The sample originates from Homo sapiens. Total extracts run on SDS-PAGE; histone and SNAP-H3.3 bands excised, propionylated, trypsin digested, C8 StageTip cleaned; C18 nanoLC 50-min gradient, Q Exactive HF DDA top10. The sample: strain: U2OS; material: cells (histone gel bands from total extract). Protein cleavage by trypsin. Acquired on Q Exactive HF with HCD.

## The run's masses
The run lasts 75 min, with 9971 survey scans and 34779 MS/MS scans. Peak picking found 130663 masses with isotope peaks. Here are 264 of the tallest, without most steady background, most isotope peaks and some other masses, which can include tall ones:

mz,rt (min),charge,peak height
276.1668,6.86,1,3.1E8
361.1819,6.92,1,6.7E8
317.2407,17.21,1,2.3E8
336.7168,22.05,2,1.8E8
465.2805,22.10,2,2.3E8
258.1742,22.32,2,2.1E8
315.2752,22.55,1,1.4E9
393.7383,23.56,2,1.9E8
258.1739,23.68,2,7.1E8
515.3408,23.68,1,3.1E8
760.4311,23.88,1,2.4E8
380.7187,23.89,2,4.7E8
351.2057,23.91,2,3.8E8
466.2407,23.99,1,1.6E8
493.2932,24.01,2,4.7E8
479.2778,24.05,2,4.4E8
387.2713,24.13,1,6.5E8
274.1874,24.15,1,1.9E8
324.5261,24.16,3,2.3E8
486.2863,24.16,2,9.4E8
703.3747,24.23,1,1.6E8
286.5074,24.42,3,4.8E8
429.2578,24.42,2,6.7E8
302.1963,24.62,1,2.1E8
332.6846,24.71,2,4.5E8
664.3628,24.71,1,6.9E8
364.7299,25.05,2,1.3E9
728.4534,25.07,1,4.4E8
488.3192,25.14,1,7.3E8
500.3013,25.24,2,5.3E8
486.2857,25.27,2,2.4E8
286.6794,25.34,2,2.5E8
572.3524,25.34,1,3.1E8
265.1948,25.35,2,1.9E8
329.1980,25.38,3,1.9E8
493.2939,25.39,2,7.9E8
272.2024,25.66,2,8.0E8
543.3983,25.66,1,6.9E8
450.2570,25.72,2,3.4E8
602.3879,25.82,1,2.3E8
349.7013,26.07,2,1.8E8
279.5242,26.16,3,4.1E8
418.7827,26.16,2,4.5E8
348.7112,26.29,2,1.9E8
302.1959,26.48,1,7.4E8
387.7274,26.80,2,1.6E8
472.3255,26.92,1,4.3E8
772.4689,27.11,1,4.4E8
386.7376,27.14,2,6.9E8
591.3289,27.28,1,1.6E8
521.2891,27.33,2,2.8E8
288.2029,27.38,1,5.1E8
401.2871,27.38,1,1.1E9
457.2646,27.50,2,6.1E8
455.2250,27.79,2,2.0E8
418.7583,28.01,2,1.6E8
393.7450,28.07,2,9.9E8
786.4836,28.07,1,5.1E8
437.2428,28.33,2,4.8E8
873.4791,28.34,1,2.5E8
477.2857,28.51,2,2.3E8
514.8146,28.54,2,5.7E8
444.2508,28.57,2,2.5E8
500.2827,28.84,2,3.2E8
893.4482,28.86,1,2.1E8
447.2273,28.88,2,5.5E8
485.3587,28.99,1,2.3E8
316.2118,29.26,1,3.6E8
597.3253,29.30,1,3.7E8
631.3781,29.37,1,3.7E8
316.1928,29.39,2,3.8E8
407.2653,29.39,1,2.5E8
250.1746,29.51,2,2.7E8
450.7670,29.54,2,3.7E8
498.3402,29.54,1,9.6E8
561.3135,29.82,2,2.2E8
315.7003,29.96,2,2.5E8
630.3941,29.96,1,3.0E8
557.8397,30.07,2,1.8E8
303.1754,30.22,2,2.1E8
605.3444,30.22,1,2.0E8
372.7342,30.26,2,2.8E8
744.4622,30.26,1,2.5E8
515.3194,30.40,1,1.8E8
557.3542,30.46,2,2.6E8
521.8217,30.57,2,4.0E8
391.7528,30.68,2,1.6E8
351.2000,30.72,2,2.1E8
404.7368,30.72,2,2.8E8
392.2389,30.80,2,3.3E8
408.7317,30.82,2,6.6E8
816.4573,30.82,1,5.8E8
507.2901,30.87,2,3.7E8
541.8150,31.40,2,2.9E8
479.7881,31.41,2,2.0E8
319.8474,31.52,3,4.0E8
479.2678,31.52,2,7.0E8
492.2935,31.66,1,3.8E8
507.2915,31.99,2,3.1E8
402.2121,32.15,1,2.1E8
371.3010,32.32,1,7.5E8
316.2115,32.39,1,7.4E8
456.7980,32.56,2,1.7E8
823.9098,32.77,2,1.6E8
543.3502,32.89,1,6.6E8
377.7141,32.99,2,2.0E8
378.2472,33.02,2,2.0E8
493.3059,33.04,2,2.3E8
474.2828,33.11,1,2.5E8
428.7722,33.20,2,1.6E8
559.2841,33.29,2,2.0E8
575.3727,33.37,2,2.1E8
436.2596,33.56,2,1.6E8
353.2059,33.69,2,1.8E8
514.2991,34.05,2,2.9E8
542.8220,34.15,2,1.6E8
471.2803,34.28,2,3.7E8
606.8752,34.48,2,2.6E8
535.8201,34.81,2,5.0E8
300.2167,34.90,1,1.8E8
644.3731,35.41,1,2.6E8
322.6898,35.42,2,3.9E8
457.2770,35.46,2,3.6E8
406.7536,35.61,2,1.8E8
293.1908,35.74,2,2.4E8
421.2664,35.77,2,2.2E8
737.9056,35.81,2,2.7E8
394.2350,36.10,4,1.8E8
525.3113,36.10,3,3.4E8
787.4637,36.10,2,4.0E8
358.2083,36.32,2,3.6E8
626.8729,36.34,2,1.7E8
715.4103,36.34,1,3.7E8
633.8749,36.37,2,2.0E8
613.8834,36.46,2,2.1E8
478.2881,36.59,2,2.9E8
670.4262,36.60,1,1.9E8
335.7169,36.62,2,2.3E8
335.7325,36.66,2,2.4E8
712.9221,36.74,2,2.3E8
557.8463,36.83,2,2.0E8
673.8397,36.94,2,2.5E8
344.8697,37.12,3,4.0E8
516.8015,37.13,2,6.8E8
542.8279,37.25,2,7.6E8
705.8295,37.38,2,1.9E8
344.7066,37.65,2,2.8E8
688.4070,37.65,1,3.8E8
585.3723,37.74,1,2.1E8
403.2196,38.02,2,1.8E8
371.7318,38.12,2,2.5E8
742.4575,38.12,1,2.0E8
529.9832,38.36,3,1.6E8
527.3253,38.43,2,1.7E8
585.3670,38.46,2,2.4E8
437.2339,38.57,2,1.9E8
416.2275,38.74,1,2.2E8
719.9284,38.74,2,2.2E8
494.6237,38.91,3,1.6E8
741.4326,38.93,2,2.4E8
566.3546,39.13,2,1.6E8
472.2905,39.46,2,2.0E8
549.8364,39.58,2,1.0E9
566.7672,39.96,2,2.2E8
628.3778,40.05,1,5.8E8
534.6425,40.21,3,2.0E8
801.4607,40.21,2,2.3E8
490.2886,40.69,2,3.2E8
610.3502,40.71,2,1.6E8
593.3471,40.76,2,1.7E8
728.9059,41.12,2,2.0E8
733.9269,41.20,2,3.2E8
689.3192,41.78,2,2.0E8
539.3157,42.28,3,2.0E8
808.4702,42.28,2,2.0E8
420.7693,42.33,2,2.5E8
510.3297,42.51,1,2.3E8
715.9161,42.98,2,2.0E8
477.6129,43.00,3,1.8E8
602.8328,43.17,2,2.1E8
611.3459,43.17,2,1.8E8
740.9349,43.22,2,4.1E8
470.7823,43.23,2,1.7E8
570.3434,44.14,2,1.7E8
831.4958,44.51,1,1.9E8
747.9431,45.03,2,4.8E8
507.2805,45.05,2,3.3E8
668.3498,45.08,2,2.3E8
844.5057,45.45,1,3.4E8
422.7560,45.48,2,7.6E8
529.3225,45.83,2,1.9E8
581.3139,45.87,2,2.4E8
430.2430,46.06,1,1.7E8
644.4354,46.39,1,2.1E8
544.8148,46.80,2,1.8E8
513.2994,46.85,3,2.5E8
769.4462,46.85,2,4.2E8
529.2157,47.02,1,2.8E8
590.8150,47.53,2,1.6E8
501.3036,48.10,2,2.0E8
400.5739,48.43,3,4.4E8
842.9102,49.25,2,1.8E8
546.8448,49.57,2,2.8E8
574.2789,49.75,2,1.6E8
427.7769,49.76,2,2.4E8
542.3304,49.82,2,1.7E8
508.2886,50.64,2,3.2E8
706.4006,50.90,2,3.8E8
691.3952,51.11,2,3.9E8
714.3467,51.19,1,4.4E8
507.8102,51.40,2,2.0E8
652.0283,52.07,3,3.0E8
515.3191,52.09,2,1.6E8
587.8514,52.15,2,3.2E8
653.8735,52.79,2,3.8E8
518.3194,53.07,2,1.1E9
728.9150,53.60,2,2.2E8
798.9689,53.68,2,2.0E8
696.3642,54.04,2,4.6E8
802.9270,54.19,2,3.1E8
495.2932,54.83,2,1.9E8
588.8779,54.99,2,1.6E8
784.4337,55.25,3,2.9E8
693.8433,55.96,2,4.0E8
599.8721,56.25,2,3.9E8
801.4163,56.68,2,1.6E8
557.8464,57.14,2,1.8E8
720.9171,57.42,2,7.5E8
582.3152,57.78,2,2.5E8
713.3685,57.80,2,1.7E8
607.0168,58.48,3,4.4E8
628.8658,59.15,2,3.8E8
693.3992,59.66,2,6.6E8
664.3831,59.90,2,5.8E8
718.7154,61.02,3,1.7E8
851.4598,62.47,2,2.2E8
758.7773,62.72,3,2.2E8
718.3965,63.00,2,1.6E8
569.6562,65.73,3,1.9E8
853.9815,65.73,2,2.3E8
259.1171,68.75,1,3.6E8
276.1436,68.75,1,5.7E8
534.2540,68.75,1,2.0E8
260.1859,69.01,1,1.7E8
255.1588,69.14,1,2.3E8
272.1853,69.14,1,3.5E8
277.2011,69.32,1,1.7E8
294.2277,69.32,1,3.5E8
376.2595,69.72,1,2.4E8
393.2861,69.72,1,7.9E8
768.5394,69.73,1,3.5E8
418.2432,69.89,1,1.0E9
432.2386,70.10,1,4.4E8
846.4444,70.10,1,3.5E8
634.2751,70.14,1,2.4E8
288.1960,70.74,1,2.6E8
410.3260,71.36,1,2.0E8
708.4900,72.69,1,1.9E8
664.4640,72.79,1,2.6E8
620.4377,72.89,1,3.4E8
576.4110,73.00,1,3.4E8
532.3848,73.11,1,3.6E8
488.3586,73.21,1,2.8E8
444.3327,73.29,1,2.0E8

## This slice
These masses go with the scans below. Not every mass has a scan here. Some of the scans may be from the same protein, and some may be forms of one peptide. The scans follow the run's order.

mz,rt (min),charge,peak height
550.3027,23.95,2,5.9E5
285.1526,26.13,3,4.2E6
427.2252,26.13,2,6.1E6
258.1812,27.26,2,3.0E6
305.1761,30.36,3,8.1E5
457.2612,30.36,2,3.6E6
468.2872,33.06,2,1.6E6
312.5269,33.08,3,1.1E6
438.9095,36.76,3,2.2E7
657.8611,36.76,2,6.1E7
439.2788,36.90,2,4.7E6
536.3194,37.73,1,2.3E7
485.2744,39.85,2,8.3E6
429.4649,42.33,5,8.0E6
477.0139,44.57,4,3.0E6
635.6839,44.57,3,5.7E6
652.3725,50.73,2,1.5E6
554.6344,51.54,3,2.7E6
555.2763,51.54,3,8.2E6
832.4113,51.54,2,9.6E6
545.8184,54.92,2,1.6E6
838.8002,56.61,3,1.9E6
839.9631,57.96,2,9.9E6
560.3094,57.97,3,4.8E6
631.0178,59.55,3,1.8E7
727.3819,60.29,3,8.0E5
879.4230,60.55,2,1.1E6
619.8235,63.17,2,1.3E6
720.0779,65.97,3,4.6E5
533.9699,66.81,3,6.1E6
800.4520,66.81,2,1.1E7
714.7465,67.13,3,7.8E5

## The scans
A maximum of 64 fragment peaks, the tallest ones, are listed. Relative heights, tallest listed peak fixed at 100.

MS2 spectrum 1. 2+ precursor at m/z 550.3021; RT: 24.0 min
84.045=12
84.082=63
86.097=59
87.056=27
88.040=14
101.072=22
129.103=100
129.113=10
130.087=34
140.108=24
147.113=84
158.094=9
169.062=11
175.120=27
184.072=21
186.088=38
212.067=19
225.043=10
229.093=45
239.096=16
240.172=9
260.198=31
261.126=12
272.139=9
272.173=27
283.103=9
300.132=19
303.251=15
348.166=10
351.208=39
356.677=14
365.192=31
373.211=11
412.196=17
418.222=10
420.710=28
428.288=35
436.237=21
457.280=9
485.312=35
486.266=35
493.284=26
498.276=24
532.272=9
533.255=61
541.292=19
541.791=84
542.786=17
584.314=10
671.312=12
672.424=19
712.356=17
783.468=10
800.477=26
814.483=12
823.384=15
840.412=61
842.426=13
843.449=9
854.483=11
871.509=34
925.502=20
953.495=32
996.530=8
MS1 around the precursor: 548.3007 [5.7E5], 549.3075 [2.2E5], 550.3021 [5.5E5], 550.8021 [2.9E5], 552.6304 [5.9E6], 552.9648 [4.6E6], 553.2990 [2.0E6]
Putative peptide: NNAQRQQIK
Probability: 0.99
Labelled peaks: immonium Q-NH3 84.045 | immonium K-NH3 84.082 | immonium L/I 86.097 | a1 87.056 | immonium Q 101.072 | y1-H2O 129.103 | immonium R 129.113 | y1-NH3 130.087 | y1 147.113 | int(NA-CO) 158.094 | int(NA) 186.088 | b2-NH3 212.067 | b2 229.093 | y2 260.198 | a3 272.139 | b3-NH3 283.103 | b3 300.132 | b6-NH3 2+ 348.166 | b6 2+ 356.677 | b7-NH3 2+ 412.196 | b7 2+ 420.710 | y8 2+ 493.284 | prec-H2O 2+ 541.292 | prec-NH3 2+ 541.791 | y5 672.424 | b6 712.356 | y6 800.477 | b7-NH3 823.384 | b7 840.412 | y7-NH3 854.483 | y7 871.509 | a8 925.502 | b8 953.495

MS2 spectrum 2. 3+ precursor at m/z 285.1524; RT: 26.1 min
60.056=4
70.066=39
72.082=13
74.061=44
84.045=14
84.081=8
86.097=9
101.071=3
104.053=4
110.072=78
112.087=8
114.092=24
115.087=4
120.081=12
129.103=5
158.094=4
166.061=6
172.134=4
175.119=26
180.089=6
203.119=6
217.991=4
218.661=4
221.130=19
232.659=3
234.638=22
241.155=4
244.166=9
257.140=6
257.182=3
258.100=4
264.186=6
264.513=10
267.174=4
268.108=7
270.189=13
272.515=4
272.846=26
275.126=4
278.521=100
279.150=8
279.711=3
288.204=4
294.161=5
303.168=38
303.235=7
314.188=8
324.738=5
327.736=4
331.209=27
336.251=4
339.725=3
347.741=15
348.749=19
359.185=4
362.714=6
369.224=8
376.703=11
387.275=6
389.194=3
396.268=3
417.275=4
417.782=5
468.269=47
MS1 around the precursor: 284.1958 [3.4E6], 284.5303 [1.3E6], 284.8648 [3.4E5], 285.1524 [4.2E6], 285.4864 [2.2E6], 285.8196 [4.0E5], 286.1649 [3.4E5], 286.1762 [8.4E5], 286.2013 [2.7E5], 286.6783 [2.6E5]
Putative peptide: TFHHGVR
Probability: 0.98
Labelled peaks: immonium V 72.082 | a1 74.061 | immonium H 110.072 | immonium R-NH3 112.087 | immonium F 120.081 | y1-NH3 158.094 | y1 175.119 | a2 221.130 | y4 2+ 234.638 | int(HH) 275.126 | prec-H2O 3+ 279.150 | y5 2+ 303.168 | y3 331.209 | y6 2+ 376.703 | y4 468.269

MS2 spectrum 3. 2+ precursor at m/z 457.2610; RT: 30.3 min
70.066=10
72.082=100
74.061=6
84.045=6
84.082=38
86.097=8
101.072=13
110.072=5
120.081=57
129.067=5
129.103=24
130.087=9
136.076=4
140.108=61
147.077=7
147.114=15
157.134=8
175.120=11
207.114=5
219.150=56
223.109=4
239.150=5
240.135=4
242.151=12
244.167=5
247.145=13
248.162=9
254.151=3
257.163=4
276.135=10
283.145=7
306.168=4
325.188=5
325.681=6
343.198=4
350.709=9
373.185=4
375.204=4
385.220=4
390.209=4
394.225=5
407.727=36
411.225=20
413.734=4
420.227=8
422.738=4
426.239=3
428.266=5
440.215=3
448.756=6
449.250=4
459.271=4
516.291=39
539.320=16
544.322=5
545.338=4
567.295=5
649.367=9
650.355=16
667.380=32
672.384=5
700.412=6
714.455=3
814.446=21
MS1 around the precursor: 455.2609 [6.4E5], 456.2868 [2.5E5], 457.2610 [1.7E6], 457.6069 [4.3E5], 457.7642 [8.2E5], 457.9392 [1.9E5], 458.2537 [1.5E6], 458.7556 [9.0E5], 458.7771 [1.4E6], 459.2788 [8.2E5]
Putative peptide: VFQKYTK
Probability: 0.99
Labelled peaks: immonium V 72.082 | immonium T 74.061 | immonium Q-NH3 84.045 | immonium K-NH3 84.082 | immonium Q 101.072 | immonium F 120.081 | y1-H2O 129.103 | y1-NH3 130.087 | immonium Y 136.076 | y1 147.114 | a2 219.150 | b2 247.145 | y2 248.162 | int(QK) 257.163 | int(FQ) 276.135 | y5-H2O 2+ 325.188 | y5-NH3 2+ 325.681 | b3 375.204 | y6 2+ 407.727 | y3 411.225 | int(QKY) 420.227 | y4 539.320 | int(FQKY) 567.295 | y5-H2O 649.367 | y5-NH3 650.355 | y5 667.380 | y6 814.446

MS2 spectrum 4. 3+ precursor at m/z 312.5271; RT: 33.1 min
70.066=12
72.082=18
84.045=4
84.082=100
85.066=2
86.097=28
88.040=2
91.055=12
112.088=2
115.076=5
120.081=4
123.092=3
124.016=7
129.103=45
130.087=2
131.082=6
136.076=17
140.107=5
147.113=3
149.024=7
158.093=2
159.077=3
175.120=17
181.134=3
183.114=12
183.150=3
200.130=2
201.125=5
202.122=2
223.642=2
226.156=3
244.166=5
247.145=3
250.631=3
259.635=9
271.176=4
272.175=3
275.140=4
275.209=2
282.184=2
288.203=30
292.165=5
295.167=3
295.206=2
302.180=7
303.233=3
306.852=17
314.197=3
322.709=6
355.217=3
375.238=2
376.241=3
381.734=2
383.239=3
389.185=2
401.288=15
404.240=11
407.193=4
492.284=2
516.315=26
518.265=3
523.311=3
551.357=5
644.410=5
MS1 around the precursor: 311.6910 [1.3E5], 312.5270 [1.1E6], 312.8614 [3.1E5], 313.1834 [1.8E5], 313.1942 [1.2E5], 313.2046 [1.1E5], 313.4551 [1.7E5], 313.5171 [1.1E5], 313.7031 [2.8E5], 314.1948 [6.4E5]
Putative peptide: KYKDIIR
Probability: 0.99
Labelled peaks: immonium K-NH3 84.082 | immonium L/I 86.097 | immonium D 88.040 | immonium R-NH3 112.088 | immonium Y 136.076 | y1-NH3 158.093 | y1 175.120 | b3-NH3 2+ 202.122 | b4-NH3 2+ 259.635 | y2-NH3 271.176 | b2-NH3 275.140 | y2 288.203 | b2 292.165 | prec-NH3 3+ 306.852 | y5-NH3 2+ 314.197 | y5 2+ 322.709 | y3 401.288 | y6 2+ 404.240 | int(YKD) 407.193 | y4 516.315 | b4-NH3 518.265 | y5 644.410

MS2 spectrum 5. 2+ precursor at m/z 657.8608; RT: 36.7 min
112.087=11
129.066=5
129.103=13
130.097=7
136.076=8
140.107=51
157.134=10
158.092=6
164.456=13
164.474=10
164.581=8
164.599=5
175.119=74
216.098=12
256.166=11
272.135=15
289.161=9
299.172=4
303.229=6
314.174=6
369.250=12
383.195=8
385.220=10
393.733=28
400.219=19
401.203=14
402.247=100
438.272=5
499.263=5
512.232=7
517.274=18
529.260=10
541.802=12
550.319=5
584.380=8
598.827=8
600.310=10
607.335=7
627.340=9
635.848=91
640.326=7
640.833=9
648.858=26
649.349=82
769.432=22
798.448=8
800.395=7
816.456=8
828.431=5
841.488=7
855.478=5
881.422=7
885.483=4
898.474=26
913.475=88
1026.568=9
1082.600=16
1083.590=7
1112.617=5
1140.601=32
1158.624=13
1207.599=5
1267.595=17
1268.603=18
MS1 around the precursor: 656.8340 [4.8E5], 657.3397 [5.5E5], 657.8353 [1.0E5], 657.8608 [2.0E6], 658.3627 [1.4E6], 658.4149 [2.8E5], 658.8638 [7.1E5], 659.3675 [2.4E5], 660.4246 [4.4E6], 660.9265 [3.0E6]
Putative peptide: TNK[Propionyl]EIRDINR
Probability: 0.90
Labelled peaks: immonium R-NH3 112.087 | y1-NH3 158.092 | y1 175.119 | b2 216.098 | y2-NH3 272.135 | y2 289.161 | int(NK[Propionyl]) 299.172 | int(K[Propionyl]E) 314.174 | b3-NH3 383.195 | y3-NH3 385.220 | y6 2+ 393.733 | b3 400.219 | y3 402.247 | y4-H2O 499.263 | b4-NH3 512.232 | y4 517.274 | b4 529.260 | y8-NH3 2+ 541.802 | y8 2+ 550.319 | y9-NH3 2+ 598.827 | y9 2+ 607.335 | prec-H2O 2+ 648.858 | prec-NH3 2+ 649.349 | y6-NH3 769.432 | b6 798.448 | a7 885.483 | y7-NH3 898.474 | b7 913.475 | b8 1026.568 | y8-NH3 1082.600 | b9 1140.601

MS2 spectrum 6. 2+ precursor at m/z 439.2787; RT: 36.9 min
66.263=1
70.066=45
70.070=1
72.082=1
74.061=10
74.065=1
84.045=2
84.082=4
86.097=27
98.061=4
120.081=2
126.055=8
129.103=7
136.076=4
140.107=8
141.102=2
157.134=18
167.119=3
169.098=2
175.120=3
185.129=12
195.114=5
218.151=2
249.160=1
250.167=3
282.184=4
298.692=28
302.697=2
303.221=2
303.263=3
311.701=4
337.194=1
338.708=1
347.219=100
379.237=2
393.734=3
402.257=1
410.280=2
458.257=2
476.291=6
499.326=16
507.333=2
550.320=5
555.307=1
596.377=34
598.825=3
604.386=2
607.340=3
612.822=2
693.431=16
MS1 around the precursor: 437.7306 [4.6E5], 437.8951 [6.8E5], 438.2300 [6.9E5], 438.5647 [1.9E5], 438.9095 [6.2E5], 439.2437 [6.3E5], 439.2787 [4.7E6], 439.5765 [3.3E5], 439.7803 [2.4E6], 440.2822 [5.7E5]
Putative peptide: LAPPPK[Propionyl]KA
Probability: 0.55
Runners-up: LAPPPKK[Propionyl]A, 0.35
Same sequence; the site is what is uncertain.
Labelled peaks, assuming the first: immonium P 70.066 | immonium K-NH3 84.082 | immonium L/I 86.097 | int(AP-CO) 141.102 | a2 157.134 | b2-H2O 167.119 | int(AP) 169.098 | b2 185.129 | int(PP) 195.114 | y2 218.151 | y4 2+ 250.167 | b3 282.184 | y5 2+ 298.692 | y6-NH3 2+ 338.708 | y6 2+ 347.219 | b4 379.237 | int(PK[Propionyl]K) 410.280 | b5 476.291 | y4 499.326 | int(PPK[Propionyl]K) 507.333 | y5 596.377 | int(PPPK[Propionyl]K) 604.386 | y6 693.431

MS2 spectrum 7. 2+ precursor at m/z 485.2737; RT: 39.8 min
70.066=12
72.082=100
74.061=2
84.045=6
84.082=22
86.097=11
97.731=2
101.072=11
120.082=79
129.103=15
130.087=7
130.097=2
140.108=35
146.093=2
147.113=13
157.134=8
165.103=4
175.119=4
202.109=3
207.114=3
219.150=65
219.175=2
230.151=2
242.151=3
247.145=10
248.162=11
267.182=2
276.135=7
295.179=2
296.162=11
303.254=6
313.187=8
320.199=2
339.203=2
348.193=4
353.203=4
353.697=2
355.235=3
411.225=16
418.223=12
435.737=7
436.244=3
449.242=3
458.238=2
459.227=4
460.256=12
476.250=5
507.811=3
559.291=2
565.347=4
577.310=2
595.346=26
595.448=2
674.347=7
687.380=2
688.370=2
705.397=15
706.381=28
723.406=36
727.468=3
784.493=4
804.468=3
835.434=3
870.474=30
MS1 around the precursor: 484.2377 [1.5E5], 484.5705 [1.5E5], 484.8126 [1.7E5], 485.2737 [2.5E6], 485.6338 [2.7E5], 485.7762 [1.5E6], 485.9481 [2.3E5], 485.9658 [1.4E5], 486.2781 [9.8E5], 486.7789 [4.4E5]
Relative to scan 3, the neutral mass is about 56.03 Da heavier. The peaks in common include scan 3's b2, y1, y2 and y3. Shifted by that mass, divided by the ion's charge: that scan's y4 to 595.346, y5 to 723.406, y6 to 870.474, y6 2+ to 435.737.
Putative peptide: VFQK[Propionyl]YTK
Probability: 0.90
Labelled peaks: immonium V 72.082 | immonium T 74.061 | immonium Q-NH3 84.045 | immonium K-NH3 84.082 | immonium Q 101.072 | immonium F 120.082 | y1-H2O 129.103 | y1-NH3 130.087 | y1 147.113 | a2 219.150 | y2-H2O 230.151 | b2 247.145 | y2 248.162 | int(FQ) 276.135 | int(QK[Propionyl]) 313.187 | int(K[Propionyl]Y-CO) 320.199 | int(K[Propionyl]Y) 348.193 | y5-H2O 2+ 353.203 | y5-NH3 2+ 353.697 | y3 411.225 | y6 2+ 435.737 | int(K[Propionyl]YT) 449.242 | int(FQK[Propionyl]) 460.256 | int(QK[Propionyl]Y) 476.250 | y4 595.346 | y5-H2O 705.397 | y5-NH3 706.381 | y5 723.406 | y6 870.474

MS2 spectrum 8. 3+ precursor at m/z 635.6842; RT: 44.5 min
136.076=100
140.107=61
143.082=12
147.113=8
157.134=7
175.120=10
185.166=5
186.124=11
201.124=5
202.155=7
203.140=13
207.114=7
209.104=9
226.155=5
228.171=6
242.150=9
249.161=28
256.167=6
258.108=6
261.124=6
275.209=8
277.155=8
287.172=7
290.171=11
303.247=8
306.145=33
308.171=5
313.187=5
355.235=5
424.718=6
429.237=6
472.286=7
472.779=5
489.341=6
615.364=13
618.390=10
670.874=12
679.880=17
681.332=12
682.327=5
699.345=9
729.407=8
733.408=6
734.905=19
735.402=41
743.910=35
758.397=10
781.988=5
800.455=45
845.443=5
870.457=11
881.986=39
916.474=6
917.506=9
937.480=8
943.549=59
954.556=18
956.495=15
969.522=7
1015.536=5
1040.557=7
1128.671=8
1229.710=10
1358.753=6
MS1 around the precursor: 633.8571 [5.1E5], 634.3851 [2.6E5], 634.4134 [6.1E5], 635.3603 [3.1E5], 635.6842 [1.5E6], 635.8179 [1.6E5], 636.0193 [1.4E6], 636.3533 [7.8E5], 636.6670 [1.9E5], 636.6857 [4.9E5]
Putative peptide: AAYLQETGKPLDETLKK
Probability: 0.99
Labelled peaks: immonium Y 136.076 | b2 143.082 | y1 147.113 | int(GK) 186.124 | int(KP) 226.155 | int(LQ) 242.150 | int(YL-CO) 249.161 | int(QE) 258.108 | y2 275.209 | int(YL) 277.155 | int(TGK) 287.172 | b3 306.145 | y8 2+ 472.286 | y4 489.341 | y11 2+ 615.364 | y5 618.390 | y12-H2O 2+ 670.874 | y12 2+ 679.880 | y6 733.408 | y13-H2O 2+ 734.905 | y13-NH3 2+ 735.402 | y13 2+ 743.910 | y14 2+ 800.455 | y15 2+ 881.986 | y16 2+ 917.506 | y8 943.549 | y10 1128.671 | y11 1229.710 | y12 1358.753

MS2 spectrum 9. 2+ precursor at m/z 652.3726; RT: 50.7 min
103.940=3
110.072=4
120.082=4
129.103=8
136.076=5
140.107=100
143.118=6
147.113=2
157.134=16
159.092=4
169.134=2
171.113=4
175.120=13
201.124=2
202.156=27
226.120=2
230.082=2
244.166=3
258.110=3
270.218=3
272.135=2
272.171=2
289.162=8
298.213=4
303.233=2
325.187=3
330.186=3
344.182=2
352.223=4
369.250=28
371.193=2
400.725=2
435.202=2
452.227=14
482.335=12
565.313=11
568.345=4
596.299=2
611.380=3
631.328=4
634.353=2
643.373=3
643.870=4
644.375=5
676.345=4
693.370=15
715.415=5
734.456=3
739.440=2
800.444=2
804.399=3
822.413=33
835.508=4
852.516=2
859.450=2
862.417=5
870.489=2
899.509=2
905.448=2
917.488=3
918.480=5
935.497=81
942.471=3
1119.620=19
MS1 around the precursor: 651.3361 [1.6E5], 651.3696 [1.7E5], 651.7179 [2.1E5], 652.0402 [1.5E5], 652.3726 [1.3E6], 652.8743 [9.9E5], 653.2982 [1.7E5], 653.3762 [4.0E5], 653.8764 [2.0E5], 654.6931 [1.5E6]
Putative peptide: K[Propionyl]K[Propionyl]LEQLYNR
Probability: 0.85
Runners-up: [Propionyl]-KK[Propionyl]LEQLYNR, 0.05
Same sequence; the site is what is uncertain.
Labelled peaks, assuming the first: immonium Y 136.076 | a1 157.134 | y1 175.120 | int(EQ) 258.110 | int(K[Propionyl]L-CO) 270.218 | y2-NH3 272.135 | y2 289.162 | int(K[Propionyl]L) 298.213 | b2-NH3 352.223 | b2 369.250 | int(LEQ) 371.193 | y3-NH3 435.202 | y3 452.227 | b3 482.335 | y4 565.313 | b4 611.380 | prec-H2O 2+ 643.373 | prec-H2O 2+ isotope 643.870 | prec-H2O 2+ 2nd isotope 644.375 | y5-NH3 676.345 | y5 693.370 | b5 739.440 | y6-H2O 804.399 | y6 822.413 | b6 852.516 | y7-H2O 917.488 | y7 935.497 | y8 1119.620

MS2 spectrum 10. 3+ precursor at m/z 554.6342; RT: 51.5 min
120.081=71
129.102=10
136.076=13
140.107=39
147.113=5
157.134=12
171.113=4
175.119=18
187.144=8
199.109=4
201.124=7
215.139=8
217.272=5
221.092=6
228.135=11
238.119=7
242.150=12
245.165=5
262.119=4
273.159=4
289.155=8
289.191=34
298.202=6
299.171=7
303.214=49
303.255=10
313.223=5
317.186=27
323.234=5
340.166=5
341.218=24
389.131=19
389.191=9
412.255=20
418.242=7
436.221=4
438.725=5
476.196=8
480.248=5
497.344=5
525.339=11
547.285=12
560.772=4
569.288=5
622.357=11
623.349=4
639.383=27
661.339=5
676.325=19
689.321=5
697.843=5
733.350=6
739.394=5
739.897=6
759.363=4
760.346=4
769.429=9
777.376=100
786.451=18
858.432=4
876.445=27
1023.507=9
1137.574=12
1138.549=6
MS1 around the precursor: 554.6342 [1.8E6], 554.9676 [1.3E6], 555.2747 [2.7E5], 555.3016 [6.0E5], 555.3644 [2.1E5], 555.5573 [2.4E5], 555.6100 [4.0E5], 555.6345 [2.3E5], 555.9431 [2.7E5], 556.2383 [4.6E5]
Putative peptide: [Propionyl]-KGVAINFVTEEDKR
Probability: 0.80
Runners-up: K[Propionyl]GVAINFVTEEDKR, 0.05
Same sequence; the site is what is uncertain.
Labelled peaks, assuming the first: immonium F 120.081 | a1 157.134 | b3 2+ 171.113 | y1 175.119 | int(VT) 201.124 | int(IN) 228.135 | b2 242.150 | int(NF) 262.119 | int(AIN) 299.171 | y2 303.214 | a3 313.223 | b3 341.218 | y6 2+ 389.191 | b4 412.255 | y3 418.242 | y7 2+ 438.725 | a5 497.344 | b5 525.339 | y4 547.285 | y9-NH3 2+ 560.772 | y9 2+ 569.288 | b6-NH3 622.357 | b6 639.383 | y11 2+ 661.339 | y5 676.325 | y13 2+ 739.394 | y13 2+ isotope 739.897 | y6-H2O 759.363 | y6-NH3 760.346 | b7-NH3 769.429 | y6 777.376 | b7 786.451 | y7-H2O 858.432 | y7 876.445 | y8 1023.507

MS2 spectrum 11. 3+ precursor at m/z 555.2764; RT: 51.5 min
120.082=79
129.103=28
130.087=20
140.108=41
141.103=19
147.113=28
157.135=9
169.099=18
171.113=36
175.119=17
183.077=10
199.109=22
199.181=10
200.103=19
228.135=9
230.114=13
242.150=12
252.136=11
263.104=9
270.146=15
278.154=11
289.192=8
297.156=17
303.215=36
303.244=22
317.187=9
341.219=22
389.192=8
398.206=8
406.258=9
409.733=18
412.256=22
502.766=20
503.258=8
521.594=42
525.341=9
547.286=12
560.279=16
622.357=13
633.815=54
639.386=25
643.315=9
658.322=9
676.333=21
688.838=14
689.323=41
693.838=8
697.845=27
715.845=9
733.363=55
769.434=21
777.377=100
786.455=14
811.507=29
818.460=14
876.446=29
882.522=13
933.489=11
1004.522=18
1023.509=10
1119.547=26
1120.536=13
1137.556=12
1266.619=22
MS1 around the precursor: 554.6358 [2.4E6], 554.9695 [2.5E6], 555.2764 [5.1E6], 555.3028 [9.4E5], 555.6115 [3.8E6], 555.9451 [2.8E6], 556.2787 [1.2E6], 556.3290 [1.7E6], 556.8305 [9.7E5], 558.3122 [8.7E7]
Putative peptide: TPAQFDADELRAAMK
Probability: 0.99
Labelled peaks: immonium F 120.082 | y1-H2O 129.103 | y1-NH3 130.087 | int(PA-CO) 141.103 | y1 147.113 | int(PA) 169.099 | a2 171.113 | b2 199.109 | int(AQ) 200.103 | a3 242.150 | b3-H2O 252.136 | int(FD) 263.104 | b3 270.146 | y2 278.154 | int(PAQ) 297.156 | b4 398.206 | y7 2+ 409.733 | y9 2+ 502.766 | y14 3+ 521.594 | y10 2+ 560.279 | y11 2+ 633.815 | b12 2+ 658.322 | y12-H2O 2+ 688.838 | b13 2+ 693.838 | y12 2+ 697.845 | y13 2+ 733.363 | y7 818.460 | y8 933.489 | y9 1004.522 | y10 1119.547 | y11 1266.619

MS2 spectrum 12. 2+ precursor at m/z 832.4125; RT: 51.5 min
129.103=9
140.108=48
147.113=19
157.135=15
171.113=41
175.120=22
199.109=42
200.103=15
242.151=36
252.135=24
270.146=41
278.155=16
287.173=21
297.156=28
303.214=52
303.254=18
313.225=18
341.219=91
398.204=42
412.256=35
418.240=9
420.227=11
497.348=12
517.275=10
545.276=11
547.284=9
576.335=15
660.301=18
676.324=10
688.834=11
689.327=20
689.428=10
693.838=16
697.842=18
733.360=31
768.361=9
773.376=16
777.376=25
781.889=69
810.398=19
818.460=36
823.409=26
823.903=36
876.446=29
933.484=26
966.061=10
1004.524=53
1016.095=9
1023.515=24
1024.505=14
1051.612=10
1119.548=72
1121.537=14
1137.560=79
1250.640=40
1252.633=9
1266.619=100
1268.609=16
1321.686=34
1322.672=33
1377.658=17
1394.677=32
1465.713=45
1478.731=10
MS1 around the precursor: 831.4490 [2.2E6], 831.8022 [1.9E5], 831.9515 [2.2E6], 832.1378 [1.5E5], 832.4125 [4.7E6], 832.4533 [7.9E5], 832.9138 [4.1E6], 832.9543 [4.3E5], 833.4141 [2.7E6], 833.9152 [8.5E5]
The same neutral mass as scan 11, at another charge and at about the same time. The peaks in common include scan 11's y2, y7, y8, y9, y10, y11, y12 2+ and y13 2+.
Putative peptide: TPAQFDADELRAAMK
Probability: 0.99
Labelled peaks: y1-H2O 129.103 | y1 147.113 | a2 171.113 | b2 199.109 | int(AQ) 200.103 | a3 242.151 | b3-H2O 252.135 | b3 270.146 | y2 278.155 | int(PAQ) 297.156 | b4 398.204 | y4 420.227 | a5 517.275 | b5 545.276 | y5 576.335 | b6 660.301 | y12-H2O 2+ 688.834 | y12-NH3 2+ 689.327 | b13 2+ 693.838 | y12 2+ 697.842 | y13 2+ 733.360 | y14-NH3 2+ 773.376 | y14 2+ 781.889 | y7 818.460 | prec-H2O 2+ 823.409 | prec-NH3 2+ 823.903 | y8 933.484 | y9 1004.524 | y10 1119.548 | y11 1266.619 | y12-NH3 1377.658 | y12 1394.677 | y13 1465.713

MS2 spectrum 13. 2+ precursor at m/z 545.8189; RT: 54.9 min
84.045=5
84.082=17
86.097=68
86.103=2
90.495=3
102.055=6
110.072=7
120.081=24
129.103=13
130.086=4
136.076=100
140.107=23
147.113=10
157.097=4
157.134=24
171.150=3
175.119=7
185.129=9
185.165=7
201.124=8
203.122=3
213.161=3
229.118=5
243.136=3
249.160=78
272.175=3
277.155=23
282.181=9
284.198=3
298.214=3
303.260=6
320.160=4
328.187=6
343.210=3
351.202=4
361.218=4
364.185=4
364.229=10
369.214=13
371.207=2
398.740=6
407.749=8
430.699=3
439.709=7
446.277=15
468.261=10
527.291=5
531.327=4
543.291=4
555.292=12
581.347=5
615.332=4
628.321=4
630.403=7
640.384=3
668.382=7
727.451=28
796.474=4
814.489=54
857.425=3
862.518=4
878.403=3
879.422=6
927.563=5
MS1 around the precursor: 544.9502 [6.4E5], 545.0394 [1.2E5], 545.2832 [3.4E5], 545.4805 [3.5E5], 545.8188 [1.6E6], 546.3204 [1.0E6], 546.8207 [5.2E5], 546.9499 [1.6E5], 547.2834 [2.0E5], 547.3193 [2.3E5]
Putative peptide: YLSPK[Propionyl]WIK
Probability: 0.90
Labelled peaks: immonium K-NH3 84.082 | immonium L/I 86.097 | y1-H2O 129.103 | y1-NH3 130.086 | immonium Y 136.076 | y1 147.113 | int(LS) 201.124 | a2 249.160 | b2 277.155 | int(PK[Propionyl]) 282.181 | int(SPK[Propionyl]-H2O) 351.202 | b3 364.185 | y5 2+ 364.229 | int(SPK[Propionyl]) 369.214 | int(K[Propionyl]W) 371.207 | y6-H2O 2+ 398.740 | y6 2+ 407.749 | y3 446.277 | int(PK[Propionyl]W) 468.261 | int(SPK[Propionyl]W) 555.292 | int(PK[Propionyl]WI) 581.347 | y4 630.403 | y5 727.451 | y6-H2O 796.474 | y6 814.489 | y7 927.563

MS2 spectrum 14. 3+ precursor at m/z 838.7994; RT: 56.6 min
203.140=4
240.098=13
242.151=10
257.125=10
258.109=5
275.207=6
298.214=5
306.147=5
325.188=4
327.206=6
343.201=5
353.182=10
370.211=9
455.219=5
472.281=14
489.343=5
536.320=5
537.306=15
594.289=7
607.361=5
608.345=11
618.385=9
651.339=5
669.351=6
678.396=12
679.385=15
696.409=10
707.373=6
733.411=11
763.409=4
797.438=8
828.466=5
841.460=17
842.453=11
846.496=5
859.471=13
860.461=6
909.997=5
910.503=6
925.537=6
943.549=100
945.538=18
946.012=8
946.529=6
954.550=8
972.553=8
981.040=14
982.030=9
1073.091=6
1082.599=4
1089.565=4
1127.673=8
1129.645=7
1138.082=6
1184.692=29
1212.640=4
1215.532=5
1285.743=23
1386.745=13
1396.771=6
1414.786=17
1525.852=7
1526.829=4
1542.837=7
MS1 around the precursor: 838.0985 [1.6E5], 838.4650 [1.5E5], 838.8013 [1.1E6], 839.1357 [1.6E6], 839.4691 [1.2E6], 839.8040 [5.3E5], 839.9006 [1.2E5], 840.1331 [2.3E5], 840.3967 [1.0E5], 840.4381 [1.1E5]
Compared with scan 8, the neutral mass is about 609.35 Da heavier. Recurring here: that scan's y2, y4, y5, y6, y8 and y8 2+.
Putative peptide: QQIK[Propionyl]AAYLQETGK[Propionyl]PLDETLKK
Probability: 0.90
Labelled peaks: b2-NH3 240.098 | int(QI) 242.151 | b2 257.125 | int(QE) 258.109 | y2 275.207 | int(IK[Propionyl]) 298.214 | int(AAY) 306.147 | int(TGK[Propionyl]-H2O) 325.188 | int(K[Propionyl]AA) 327.206 | int(TGK[Propionyl]) 343.201 | b3-NH3 353.182 | b3 370.211 | int(PLDE) 455.219 | y8 2+ 472.281 | y4 489.343 | b4-H2O 536.320 | b4-NH3 537.306 | b5-H2O 607.361 | b5-NH3 608.345 | y5 618.385 | int(PLDETL) 669.351 | b6-H2O 678.396 | b6-NH3 679.385 | b6 696.409 | y6 733.411 | y13-NH3 2+ 763.409 | y14 2+ 828.466 | b7-H2O 841.460 | b7-NH3 842.453 | y7 846.496 | b7 859.471 | y15 2+ 909.997 | y15 2+ isotope 910.503 | y8-H2O 925.537 | y8 943.549 | b8-H2O 954.550 | b8 972.553 | y17 2+ 981.040 | y18 2+ 1073.091 | b9-H2O 1082.599 | y9 1127.673 | y19 2+ 1129.645 | y10 1184.692 | b10-NH3 1212.640 | y11 1285.743 | y12-H2O 1396.771 | y12 1414.786 | y13 1542.837

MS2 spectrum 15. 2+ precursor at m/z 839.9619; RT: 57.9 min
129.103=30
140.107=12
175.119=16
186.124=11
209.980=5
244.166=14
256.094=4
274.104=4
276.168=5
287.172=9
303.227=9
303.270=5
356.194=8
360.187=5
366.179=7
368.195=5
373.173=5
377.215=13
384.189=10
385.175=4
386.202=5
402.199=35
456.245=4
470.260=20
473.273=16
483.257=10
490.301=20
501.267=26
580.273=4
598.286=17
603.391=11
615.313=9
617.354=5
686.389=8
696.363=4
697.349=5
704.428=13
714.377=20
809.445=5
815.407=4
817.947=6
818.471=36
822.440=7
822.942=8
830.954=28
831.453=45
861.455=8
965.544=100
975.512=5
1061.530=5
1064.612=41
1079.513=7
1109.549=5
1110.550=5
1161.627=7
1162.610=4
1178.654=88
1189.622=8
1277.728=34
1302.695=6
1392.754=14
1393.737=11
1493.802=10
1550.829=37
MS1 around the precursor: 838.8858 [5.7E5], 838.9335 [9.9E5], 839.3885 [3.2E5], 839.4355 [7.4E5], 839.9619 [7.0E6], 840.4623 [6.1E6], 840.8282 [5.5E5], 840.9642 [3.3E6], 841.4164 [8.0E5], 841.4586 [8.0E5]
Putative peptide: KGTDVNVFNTILTTR
Probability: 0.99
Labelled peaks: y1 175.119 | b2 186.124 | int(GTD-H2O) 256.094 | int(GTD) 274.104 | y2 276.168 | b3 287.172 | y3-NH3 360.187 | int(GTDV) 373.173 | y3 377.215 | b4-H2O 384.189 | b4-NH3 385.175 | b4 402.199 | y4-NH3 473.273 | b5-H2O 483.257 | y4 490.301 | b5 501.267 | b6-NH3 598.286 | y5 603.391 | b6 615.313 | a7 686.389 | b7-H2O 696.363 | b7-NH3 697.349 | y6 704.428 | b7 714.377 | y7 818.471 | prec-H2O 2+ 830.954 | prec-NH3 2+ 831.453 | b8 861.455 | y8 965.544 | y9 1064.612 | y10-NH3 1161.627 | y10 1178.654 | b11 1189.622 | y11 1277.728 | b12 1302.695 | y12 1392.754 | y13 1493.802 | y14 1550.829

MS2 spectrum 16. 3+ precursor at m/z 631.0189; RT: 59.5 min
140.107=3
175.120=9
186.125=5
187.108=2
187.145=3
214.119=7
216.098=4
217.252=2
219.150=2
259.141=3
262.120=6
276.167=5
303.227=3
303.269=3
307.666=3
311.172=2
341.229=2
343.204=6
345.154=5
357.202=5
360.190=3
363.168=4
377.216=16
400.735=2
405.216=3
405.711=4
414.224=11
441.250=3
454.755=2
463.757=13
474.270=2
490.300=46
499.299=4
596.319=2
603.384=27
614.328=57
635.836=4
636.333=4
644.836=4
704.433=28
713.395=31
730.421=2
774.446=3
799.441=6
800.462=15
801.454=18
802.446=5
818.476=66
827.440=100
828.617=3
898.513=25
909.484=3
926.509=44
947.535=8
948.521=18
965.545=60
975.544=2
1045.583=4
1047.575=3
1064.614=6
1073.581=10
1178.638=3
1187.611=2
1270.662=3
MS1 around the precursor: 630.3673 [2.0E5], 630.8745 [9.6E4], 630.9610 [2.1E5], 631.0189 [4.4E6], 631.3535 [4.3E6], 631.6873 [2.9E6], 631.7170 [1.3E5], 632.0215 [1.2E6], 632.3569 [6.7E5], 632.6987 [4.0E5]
Compared with scan 15, this peptide measures about 212.13 Da heavier. The peaks in common include that scan's y2, y3, y4, y5, y6, y7, y8 and y9. Moved by the same mass: that scan's b3 to 499.299 (b4 here), b4 to 614.328 (b5 here), b5 to 713.395 (b6 here), b6 to 827.440 (b7 here), b7 to 926.509 (b8 here).
Putative peptide: RK[Propionyl]GTDVNVFNTILTTR
Probability: 0.90
Labelled peaks: y1 175.120 | int(VN-CO) 186.125 | int(VN) 214.119 | int(NT) 216.098 | y2-NH3 259.141 | int(FN) 262.120 | y2 276.167 | b5 2+ 307.666 | b2 341.229 | int(FNT-H2O) 345.154 | b6 2+ 357.202 | y3-NH3 360.190 | int(FNT) 363.168 | y3 377.216 | y7-H2O 2+ 400.735 | b7-H2O 2+ 405.216 | b7-NH3 2+ 405.711 | b7 2+ 414.224 | b8-H2O 2+ 454.755 | b8 2+ 463.757 | y8-H2O 2+ 474.270 | y4 490.300 | b4 499.299 | b5-H2O 596.319 | y5 603.384 | b5 614.328 | b11-H2O 2+ 635.836 | b11-H2O 2+ isotope 636.333 | b11 2+ 644.836 | y6 704.433 | b6 713.395 | b14-H2O 2+ 799.441 | y7-H2O 800.462 | y7-NH3 801.454 | y7 818.476 | b7 827.440 | a8 898.513 | b8-NH3 909.484 | b8 926.509 | y8-H2O 947.535 | y8-NH3 948.521 | y8 965.545 | a9 1045.583 | y9 1064.614 | b9 1073.581 | b10 1187.611 | b11-H2O 1270.662

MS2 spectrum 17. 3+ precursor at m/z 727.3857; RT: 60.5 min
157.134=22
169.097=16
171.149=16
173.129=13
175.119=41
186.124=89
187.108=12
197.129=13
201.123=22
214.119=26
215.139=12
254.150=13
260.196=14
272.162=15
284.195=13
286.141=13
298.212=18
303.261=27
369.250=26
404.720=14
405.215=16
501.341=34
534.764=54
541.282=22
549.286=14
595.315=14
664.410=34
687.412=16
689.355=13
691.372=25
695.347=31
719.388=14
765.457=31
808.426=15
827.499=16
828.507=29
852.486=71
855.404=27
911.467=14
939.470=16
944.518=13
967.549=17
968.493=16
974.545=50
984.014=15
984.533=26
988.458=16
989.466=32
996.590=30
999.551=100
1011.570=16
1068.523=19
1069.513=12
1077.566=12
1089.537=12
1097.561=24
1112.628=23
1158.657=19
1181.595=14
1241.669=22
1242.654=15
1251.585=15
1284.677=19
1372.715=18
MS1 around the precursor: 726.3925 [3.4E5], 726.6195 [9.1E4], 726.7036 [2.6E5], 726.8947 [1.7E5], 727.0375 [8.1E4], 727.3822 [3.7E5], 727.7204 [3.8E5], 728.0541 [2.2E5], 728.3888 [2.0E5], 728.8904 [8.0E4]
Putative peptide: NVTKDHIMEIFSTYGK[Propionyl]IK
Probability: 0.85
Runners-up: something else, 0.15
Labelled peaks: int(VT-CO) 173.129 | a2 186.124 | int(VT) 201.123 | b2 214.119 | y2 260.196 | int(K[Propionyl]I) 298.212 | b7 2+ 404.720 | int(YGK[Propionyl]) 405.215 | y4 501.341 | b9 2+ 534.764 | y5 664.410 | b6 695.347 | y6 765.457 | b7 808.426 | y7 852.486 | b8 939.470 | y16 2+ 984.014 | y8 999.551 | b9 1068.523 | y9 1112.628 | b10 1181.595 | y10 1241.669 | y11 1372.715

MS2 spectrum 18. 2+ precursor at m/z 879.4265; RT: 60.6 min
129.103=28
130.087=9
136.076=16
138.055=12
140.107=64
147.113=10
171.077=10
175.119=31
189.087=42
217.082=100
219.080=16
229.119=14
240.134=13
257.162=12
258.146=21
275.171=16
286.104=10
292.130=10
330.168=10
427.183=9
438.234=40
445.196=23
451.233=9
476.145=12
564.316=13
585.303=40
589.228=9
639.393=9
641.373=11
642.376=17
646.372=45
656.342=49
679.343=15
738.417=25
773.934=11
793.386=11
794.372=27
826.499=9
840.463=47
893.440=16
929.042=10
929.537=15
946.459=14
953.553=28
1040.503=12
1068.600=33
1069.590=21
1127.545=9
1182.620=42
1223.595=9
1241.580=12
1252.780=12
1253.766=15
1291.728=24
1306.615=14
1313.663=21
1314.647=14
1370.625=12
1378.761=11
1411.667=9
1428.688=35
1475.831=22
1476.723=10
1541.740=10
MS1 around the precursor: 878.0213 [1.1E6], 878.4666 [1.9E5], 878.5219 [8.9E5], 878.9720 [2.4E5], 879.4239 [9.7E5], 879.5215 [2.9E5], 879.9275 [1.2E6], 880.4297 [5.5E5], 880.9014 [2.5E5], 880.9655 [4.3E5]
Putative peptide: SEIDMNDIK[Propionyl]AFYQK
Probability: 0.90
Labelled peaks: y1-H2O 129.103 | y1-NH3 130.087 | immonium Y 136.076 | y1 147.113 | a2 189.087 | b2 217.082 | int(ID) 229.119 | y2-H2O 257.162 | y2-NH3 258.146 | y2 275.171 | int(YQ) 292.130 | b3 330.168 | b4-H2O 427.183 | y3 438.234 | b4 445.196 | int(DMND) 476.145 | y4 585.303 | y5 656.342 | y6 840.463 | y7 953.553 | y9 1182.620 | y10 1313.663 | y11-NH3 1411.667 | y11 1428.688

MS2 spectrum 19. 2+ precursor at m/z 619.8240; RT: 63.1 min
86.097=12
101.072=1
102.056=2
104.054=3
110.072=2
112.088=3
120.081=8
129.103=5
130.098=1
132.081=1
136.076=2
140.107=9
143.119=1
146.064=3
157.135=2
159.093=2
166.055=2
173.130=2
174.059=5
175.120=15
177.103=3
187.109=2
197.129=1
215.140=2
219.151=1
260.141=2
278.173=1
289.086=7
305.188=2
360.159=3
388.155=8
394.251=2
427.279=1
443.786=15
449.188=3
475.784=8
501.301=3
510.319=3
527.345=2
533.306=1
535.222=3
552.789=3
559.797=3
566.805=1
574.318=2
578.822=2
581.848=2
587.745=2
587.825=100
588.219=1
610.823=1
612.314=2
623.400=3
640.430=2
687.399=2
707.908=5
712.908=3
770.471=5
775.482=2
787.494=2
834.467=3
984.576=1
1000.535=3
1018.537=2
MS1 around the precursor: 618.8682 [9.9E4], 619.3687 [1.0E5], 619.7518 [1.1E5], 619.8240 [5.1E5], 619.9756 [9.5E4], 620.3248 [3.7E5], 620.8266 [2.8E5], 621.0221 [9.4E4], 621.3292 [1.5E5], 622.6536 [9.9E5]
Putative peptide: [Acetyl]-MDVFLM[Oxidation]IRR
Probability: 0.99
Labelled peaks: immonium L/I 86.097 | immonium M 104.054 | immonium R-NH3 112.088 | immonium F 120.081 | a1 146.064 | b1 174.059 | y1 175.120 | b2 289.086 | a3 360.159 | b3 388.155 | y3-NH3 427.279 | y7-CH4SO 2+ 443.786 | y7 2+ 475.784 | y4-CH4SO 527.345 | b4 535.222 | y4-NH3 574.318 | prec-CH4SO 2+ 587.825 | prec-H2O 2+ 610.823 | y5-CH4SO 640.430 | y5-NH3 687.399 | y6-CH4SO 787.494 | y6-NH3 834.467 | b8-CH4SO 1000.535

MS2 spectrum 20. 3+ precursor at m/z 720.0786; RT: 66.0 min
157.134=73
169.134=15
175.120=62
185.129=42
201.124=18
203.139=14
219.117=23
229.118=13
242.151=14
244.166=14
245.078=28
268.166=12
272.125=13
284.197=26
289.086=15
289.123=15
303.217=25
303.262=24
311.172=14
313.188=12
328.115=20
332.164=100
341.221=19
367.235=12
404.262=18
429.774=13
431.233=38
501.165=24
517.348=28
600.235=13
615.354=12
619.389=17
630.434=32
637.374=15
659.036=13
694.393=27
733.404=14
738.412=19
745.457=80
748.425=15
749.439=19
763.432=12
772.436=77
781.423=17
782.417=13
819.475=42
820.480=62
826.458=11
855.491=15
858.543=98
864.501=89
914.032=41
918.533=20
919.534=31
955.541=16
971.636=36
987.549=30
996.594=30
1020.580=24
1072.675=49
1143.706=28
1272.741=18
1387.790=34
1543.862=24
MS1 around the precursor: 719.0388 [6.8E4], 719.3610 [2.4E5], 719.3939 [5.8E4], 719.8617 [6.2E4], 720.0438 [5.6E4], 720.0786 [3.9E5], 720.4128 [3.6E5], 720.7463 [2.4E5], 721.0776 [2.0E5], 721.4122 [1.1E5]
Putative peptide: AIM[Oxidation]VK[Propionyl]GVDEATIIDILTKR
Probability: 0.90
Labelled peaks: a2 157.134 | y1 175.120 | b2 185.129 | int(ID-CO) 201.124 | int(ID) 229.118 | int(K[Propionyl]G) 242.151 | int(DE) 245.078 | b3-CH4SO 268.166 | int(GVD) 272.125 | int(VK[Propionyl]) 284.197 | y2 303.217 | b3 332.164 | int(VK[Propionyl]G) 341.221 | b4-CH4SO 367.235 | y3 404.262 | y7 2+ 429.774 | b4 431.233 | y4 517.348 | b5 615.354 | y5 630.434 | y12 2+ 694.393 | y6 745.457 | y14-H2O 2+ 763.432 | y14 2+ 772.436 | y15-H2O 2+ 855.491 | y7 858.543 | y15 2+ 864.501 | y16 2+ 914.032 | y8 971.636 | y17 2+ 987.549 | y9 1072.675 | y10 1143.706 | y11 1272.741 | y12 1387.790 | y14 1543.862

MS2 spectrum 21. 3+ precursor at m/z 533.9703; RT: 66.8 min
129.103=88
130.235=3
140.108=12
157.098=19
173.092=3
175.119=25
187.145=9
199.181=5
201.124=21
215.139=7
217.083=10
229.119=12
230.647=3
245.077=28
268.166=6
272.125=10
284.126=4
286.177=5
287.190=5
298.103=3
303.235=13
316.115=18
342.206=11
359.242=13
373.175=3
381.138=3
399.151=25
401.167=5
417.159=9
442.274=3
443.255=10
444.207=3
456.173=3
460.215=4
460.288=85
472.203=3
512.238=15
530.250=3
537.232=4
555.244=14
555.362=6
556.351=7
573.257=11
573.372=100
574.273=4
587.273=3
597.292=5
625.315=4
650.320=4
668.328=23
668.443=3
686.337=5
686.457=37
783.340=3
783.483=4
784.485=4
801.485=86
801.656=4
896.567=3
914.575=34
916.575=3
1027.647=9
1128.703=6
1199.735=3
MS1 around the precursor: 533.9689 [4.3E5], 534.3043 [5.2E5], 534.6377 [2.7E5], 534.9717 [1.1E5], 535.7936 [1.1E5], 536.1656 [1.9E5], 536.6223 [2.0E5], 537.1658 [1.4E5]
Putative peptide: GVDEATIIDILTK[Propionyl]R
Probability: 0.90
Labelled peaks: a2 129.103 | b2 157.098 | int(AT) 173.092 | y1 175.119 | int(TI-CO) 187.145 | int(ID-CO) 201.124 | int(TI) 215.139 | int(DE-CO) 217.083 | int(ID) 229.119 | y3 2+ 230.647 | int(DE) 245.077 | int(TK[Propionyl]-H2O) 268.166 | b3 272.125 | int(TK[Propionyl]) 286.177 | y4 2+ 287.190 | int(DEA-H2O) 298.103 | int(DEA) 316.115 | int(IID) 342.206 | y2 359.242 | a4 373.175 | b4 401.167 | int(DEAT) 417.159 | y3-H2O 442.274 | a5 444.207 | y3 460.288 | b5 472.203 | b6-H2O 555.244 | y4-H2O 555.362 | y4-NH3 556.351 | b6 573.257 | y4 573.372 | b7-H2O 668.328 | y5-H2O 668.443 | b7 686.337 | y5 686.457 | y6 801.485 | y7 914.575 | y8 1027.647 | y9 1128.703 | y10 1199.735

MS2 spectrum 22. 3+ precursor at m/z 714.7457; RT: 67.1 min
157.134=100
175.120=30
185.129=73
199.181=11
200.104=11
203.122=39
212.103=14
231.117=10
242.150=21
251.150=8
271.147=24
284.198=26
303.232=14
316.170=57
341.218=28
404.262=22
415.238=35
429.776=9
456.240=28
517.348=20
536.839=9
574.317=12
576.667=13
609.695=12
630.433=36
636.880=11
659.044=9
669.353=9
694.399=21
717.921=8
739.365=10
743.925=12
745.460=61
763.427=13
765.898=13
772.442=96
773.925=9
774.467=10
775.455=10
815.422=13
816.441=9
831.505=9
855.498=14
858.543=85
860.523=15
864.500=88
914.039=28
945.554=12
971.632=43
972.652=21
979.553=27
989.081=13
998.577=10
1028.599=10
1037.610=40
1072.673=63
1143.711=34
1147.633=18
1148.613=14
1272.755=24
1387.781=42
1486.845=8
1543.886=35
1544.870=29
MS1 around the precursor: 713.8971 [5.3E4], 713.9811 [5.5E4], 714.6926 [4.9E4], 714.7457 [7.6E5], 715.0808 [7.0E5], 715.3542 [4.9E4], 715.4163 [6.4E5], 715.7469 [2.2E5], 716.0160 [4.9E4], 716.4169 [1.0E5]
Compared with scan 20, the neutral mass is about 16.00 Da lighter. Recurring here: scan 20's y10, y11, y12, y12 2+, y14, y14 2+, y15 2+ and y16 2+. Shifted by that mass, divided by the ion's charge: that scan's b3 to 316.170, b4 to 415.238, y17 2+ to 979.553.
Putative peptide: AIMVK[Propionyl]GVDEATIIDILTKR
Probability: 0.90
Labelled peaks: a2 157.134 | y1 175.120 | b2 185.129 | int(MV-CO) 203.122 | int(MV) 231.117 | int(K[Propionyl]G) 242.150 | int(VK[Propionyl]) 284.198 | b3 316.170 | int(VK[Propionyl]G) 341.218 | y3 404.262 | b4 415.238 | y7 2+ 429.776 | y4 517.348 | y9 2+ 536.839 | y16 3+ 609.695 | y5 630.433 | y11 2+ 636.880 | y12 2+ 694.399 | y13 2+ 743.925 | y6 745.460 | y14-H2O 2+ 763.427 | y14 2+ 772.442 | y15-H2O 2+ 855.498 | y7 858.543 | y15 2+ 864.500 | y16 2+ 914.039 | y8 971.632 | y17 2+ 979.553 | y9 1072.673 | y10 1143.711 | y11 1272.755 | y12 1387.781 | y13 1486.845 | y14 1543.886

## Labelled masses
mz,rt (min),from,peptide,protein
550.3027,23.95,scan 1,NNAQRQQIK,ANXA1
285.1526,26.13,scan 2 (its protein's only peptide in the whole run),TFHHGVR,NUP37 (rests on one peptide)
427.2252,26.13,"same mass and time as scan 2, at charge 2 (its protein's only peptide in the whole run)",TFHHGVR,NUP37 (rests on one peptide)
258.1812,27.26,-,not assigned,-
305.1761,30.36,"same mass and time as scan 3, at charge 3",VFQKYTK,ANXA1
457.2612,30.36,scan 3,VFQKYTK,ANXA1
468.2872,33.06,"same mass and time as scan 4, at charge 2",KYKDIIR,PEA15
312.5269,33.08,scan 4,KYKDIIR,PEA15
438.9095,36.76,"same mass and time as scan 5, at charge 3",TNK[Propionyl]EIRDINR,ANXA1
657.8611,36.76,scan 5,TNK[Propionyl]EIRDINR,ANXA1
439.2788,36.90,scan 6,LAPPPK[Propionyl]KA (site uncertain),PEA15
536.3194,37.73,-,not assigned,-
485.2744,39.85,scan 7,VFQK[Propionyl]YTK,ANXA1
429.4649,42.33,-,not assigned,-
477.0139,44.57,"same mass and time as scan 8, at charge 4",AAYLQETGKPLDETLKK,ANXA1
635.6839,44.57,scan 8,AAYLQETGKPLDETLKK,ANXA1
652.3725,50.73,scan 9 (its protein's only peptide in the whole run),K[Propionyl]K[Propionyl]LEQLYNR (site uncertain),DCUN1D1 (rests on one peptide)
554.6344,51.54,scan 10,[Propionyl]-KGVAINFVTEEDKR (site uncertain),EIF4A2
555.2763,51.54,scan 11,TPAQFDADELRAAMK,ANXA1
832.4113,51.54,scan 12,TPAQFDADELRAAMK,ANXA1
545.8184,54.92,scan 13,YLSPK[Propionyl]WIK,EIF4A2
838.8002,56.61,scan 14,QQIK[Propionyl]AAYLQETGK[Propionyl]PLDETLKK,ANXA1
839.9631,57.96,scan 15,KGTDVNVFNTILTTR,ANXA1
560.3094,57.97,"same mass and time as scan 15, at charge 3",KGTDVNVFNTILTTR,ANXA1
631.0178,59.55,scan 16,RK[Propionyl]GTDVNVFNTILTTR,ANXA1
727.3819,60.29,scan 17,NVTKDHIMEIFSTYGK[Propionyl]IK,RNPS1
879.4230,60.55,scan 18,SEIDMNDIK[Propionyl]AFYQK,ANXA1
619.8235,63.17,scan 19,[Acetyl]-MDVFLM[Oxidation]IRR,ELOB
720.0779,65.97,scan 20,AIM[Oxidation]VK[Propionyl]GVDEATIIDILTKR,ANXA1
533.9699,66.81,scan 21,GVDEATIIDILTK[Propionyl]R,ANXA1
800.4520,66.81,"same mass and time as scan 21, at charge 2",GVDEATIIDILTK[Propionyl]R,ANXA1
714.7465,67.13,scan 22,AIMVK[Propionyl]GVDEATIIDILTKR,ANXA1

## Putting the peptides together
- Scans 1, 3, 5, 7, 8, 11, 12, 14, 15, 16, 18, 20, 21 and 22: 11 peptides of Annexin A1 (ANXA1, P04083). These scans cover residues 54-98, 114-128, 145-154, 213-228, 236-242 and 304-317 of its 346 residues.
- Scans 4 and 6: 2 peptides of Astrocytic phosphoprotein PEA-15 (PEA15, Q15121). These scans cover residues 107-113 and 123-130 of its 130 residues.
- Scans 10 and 13: 2 peptides of Eukaryotic initiation factor 4A-II (EIF4A2, Q14240). These scans cover residues 171-178 and 370-383 of its 407 residues.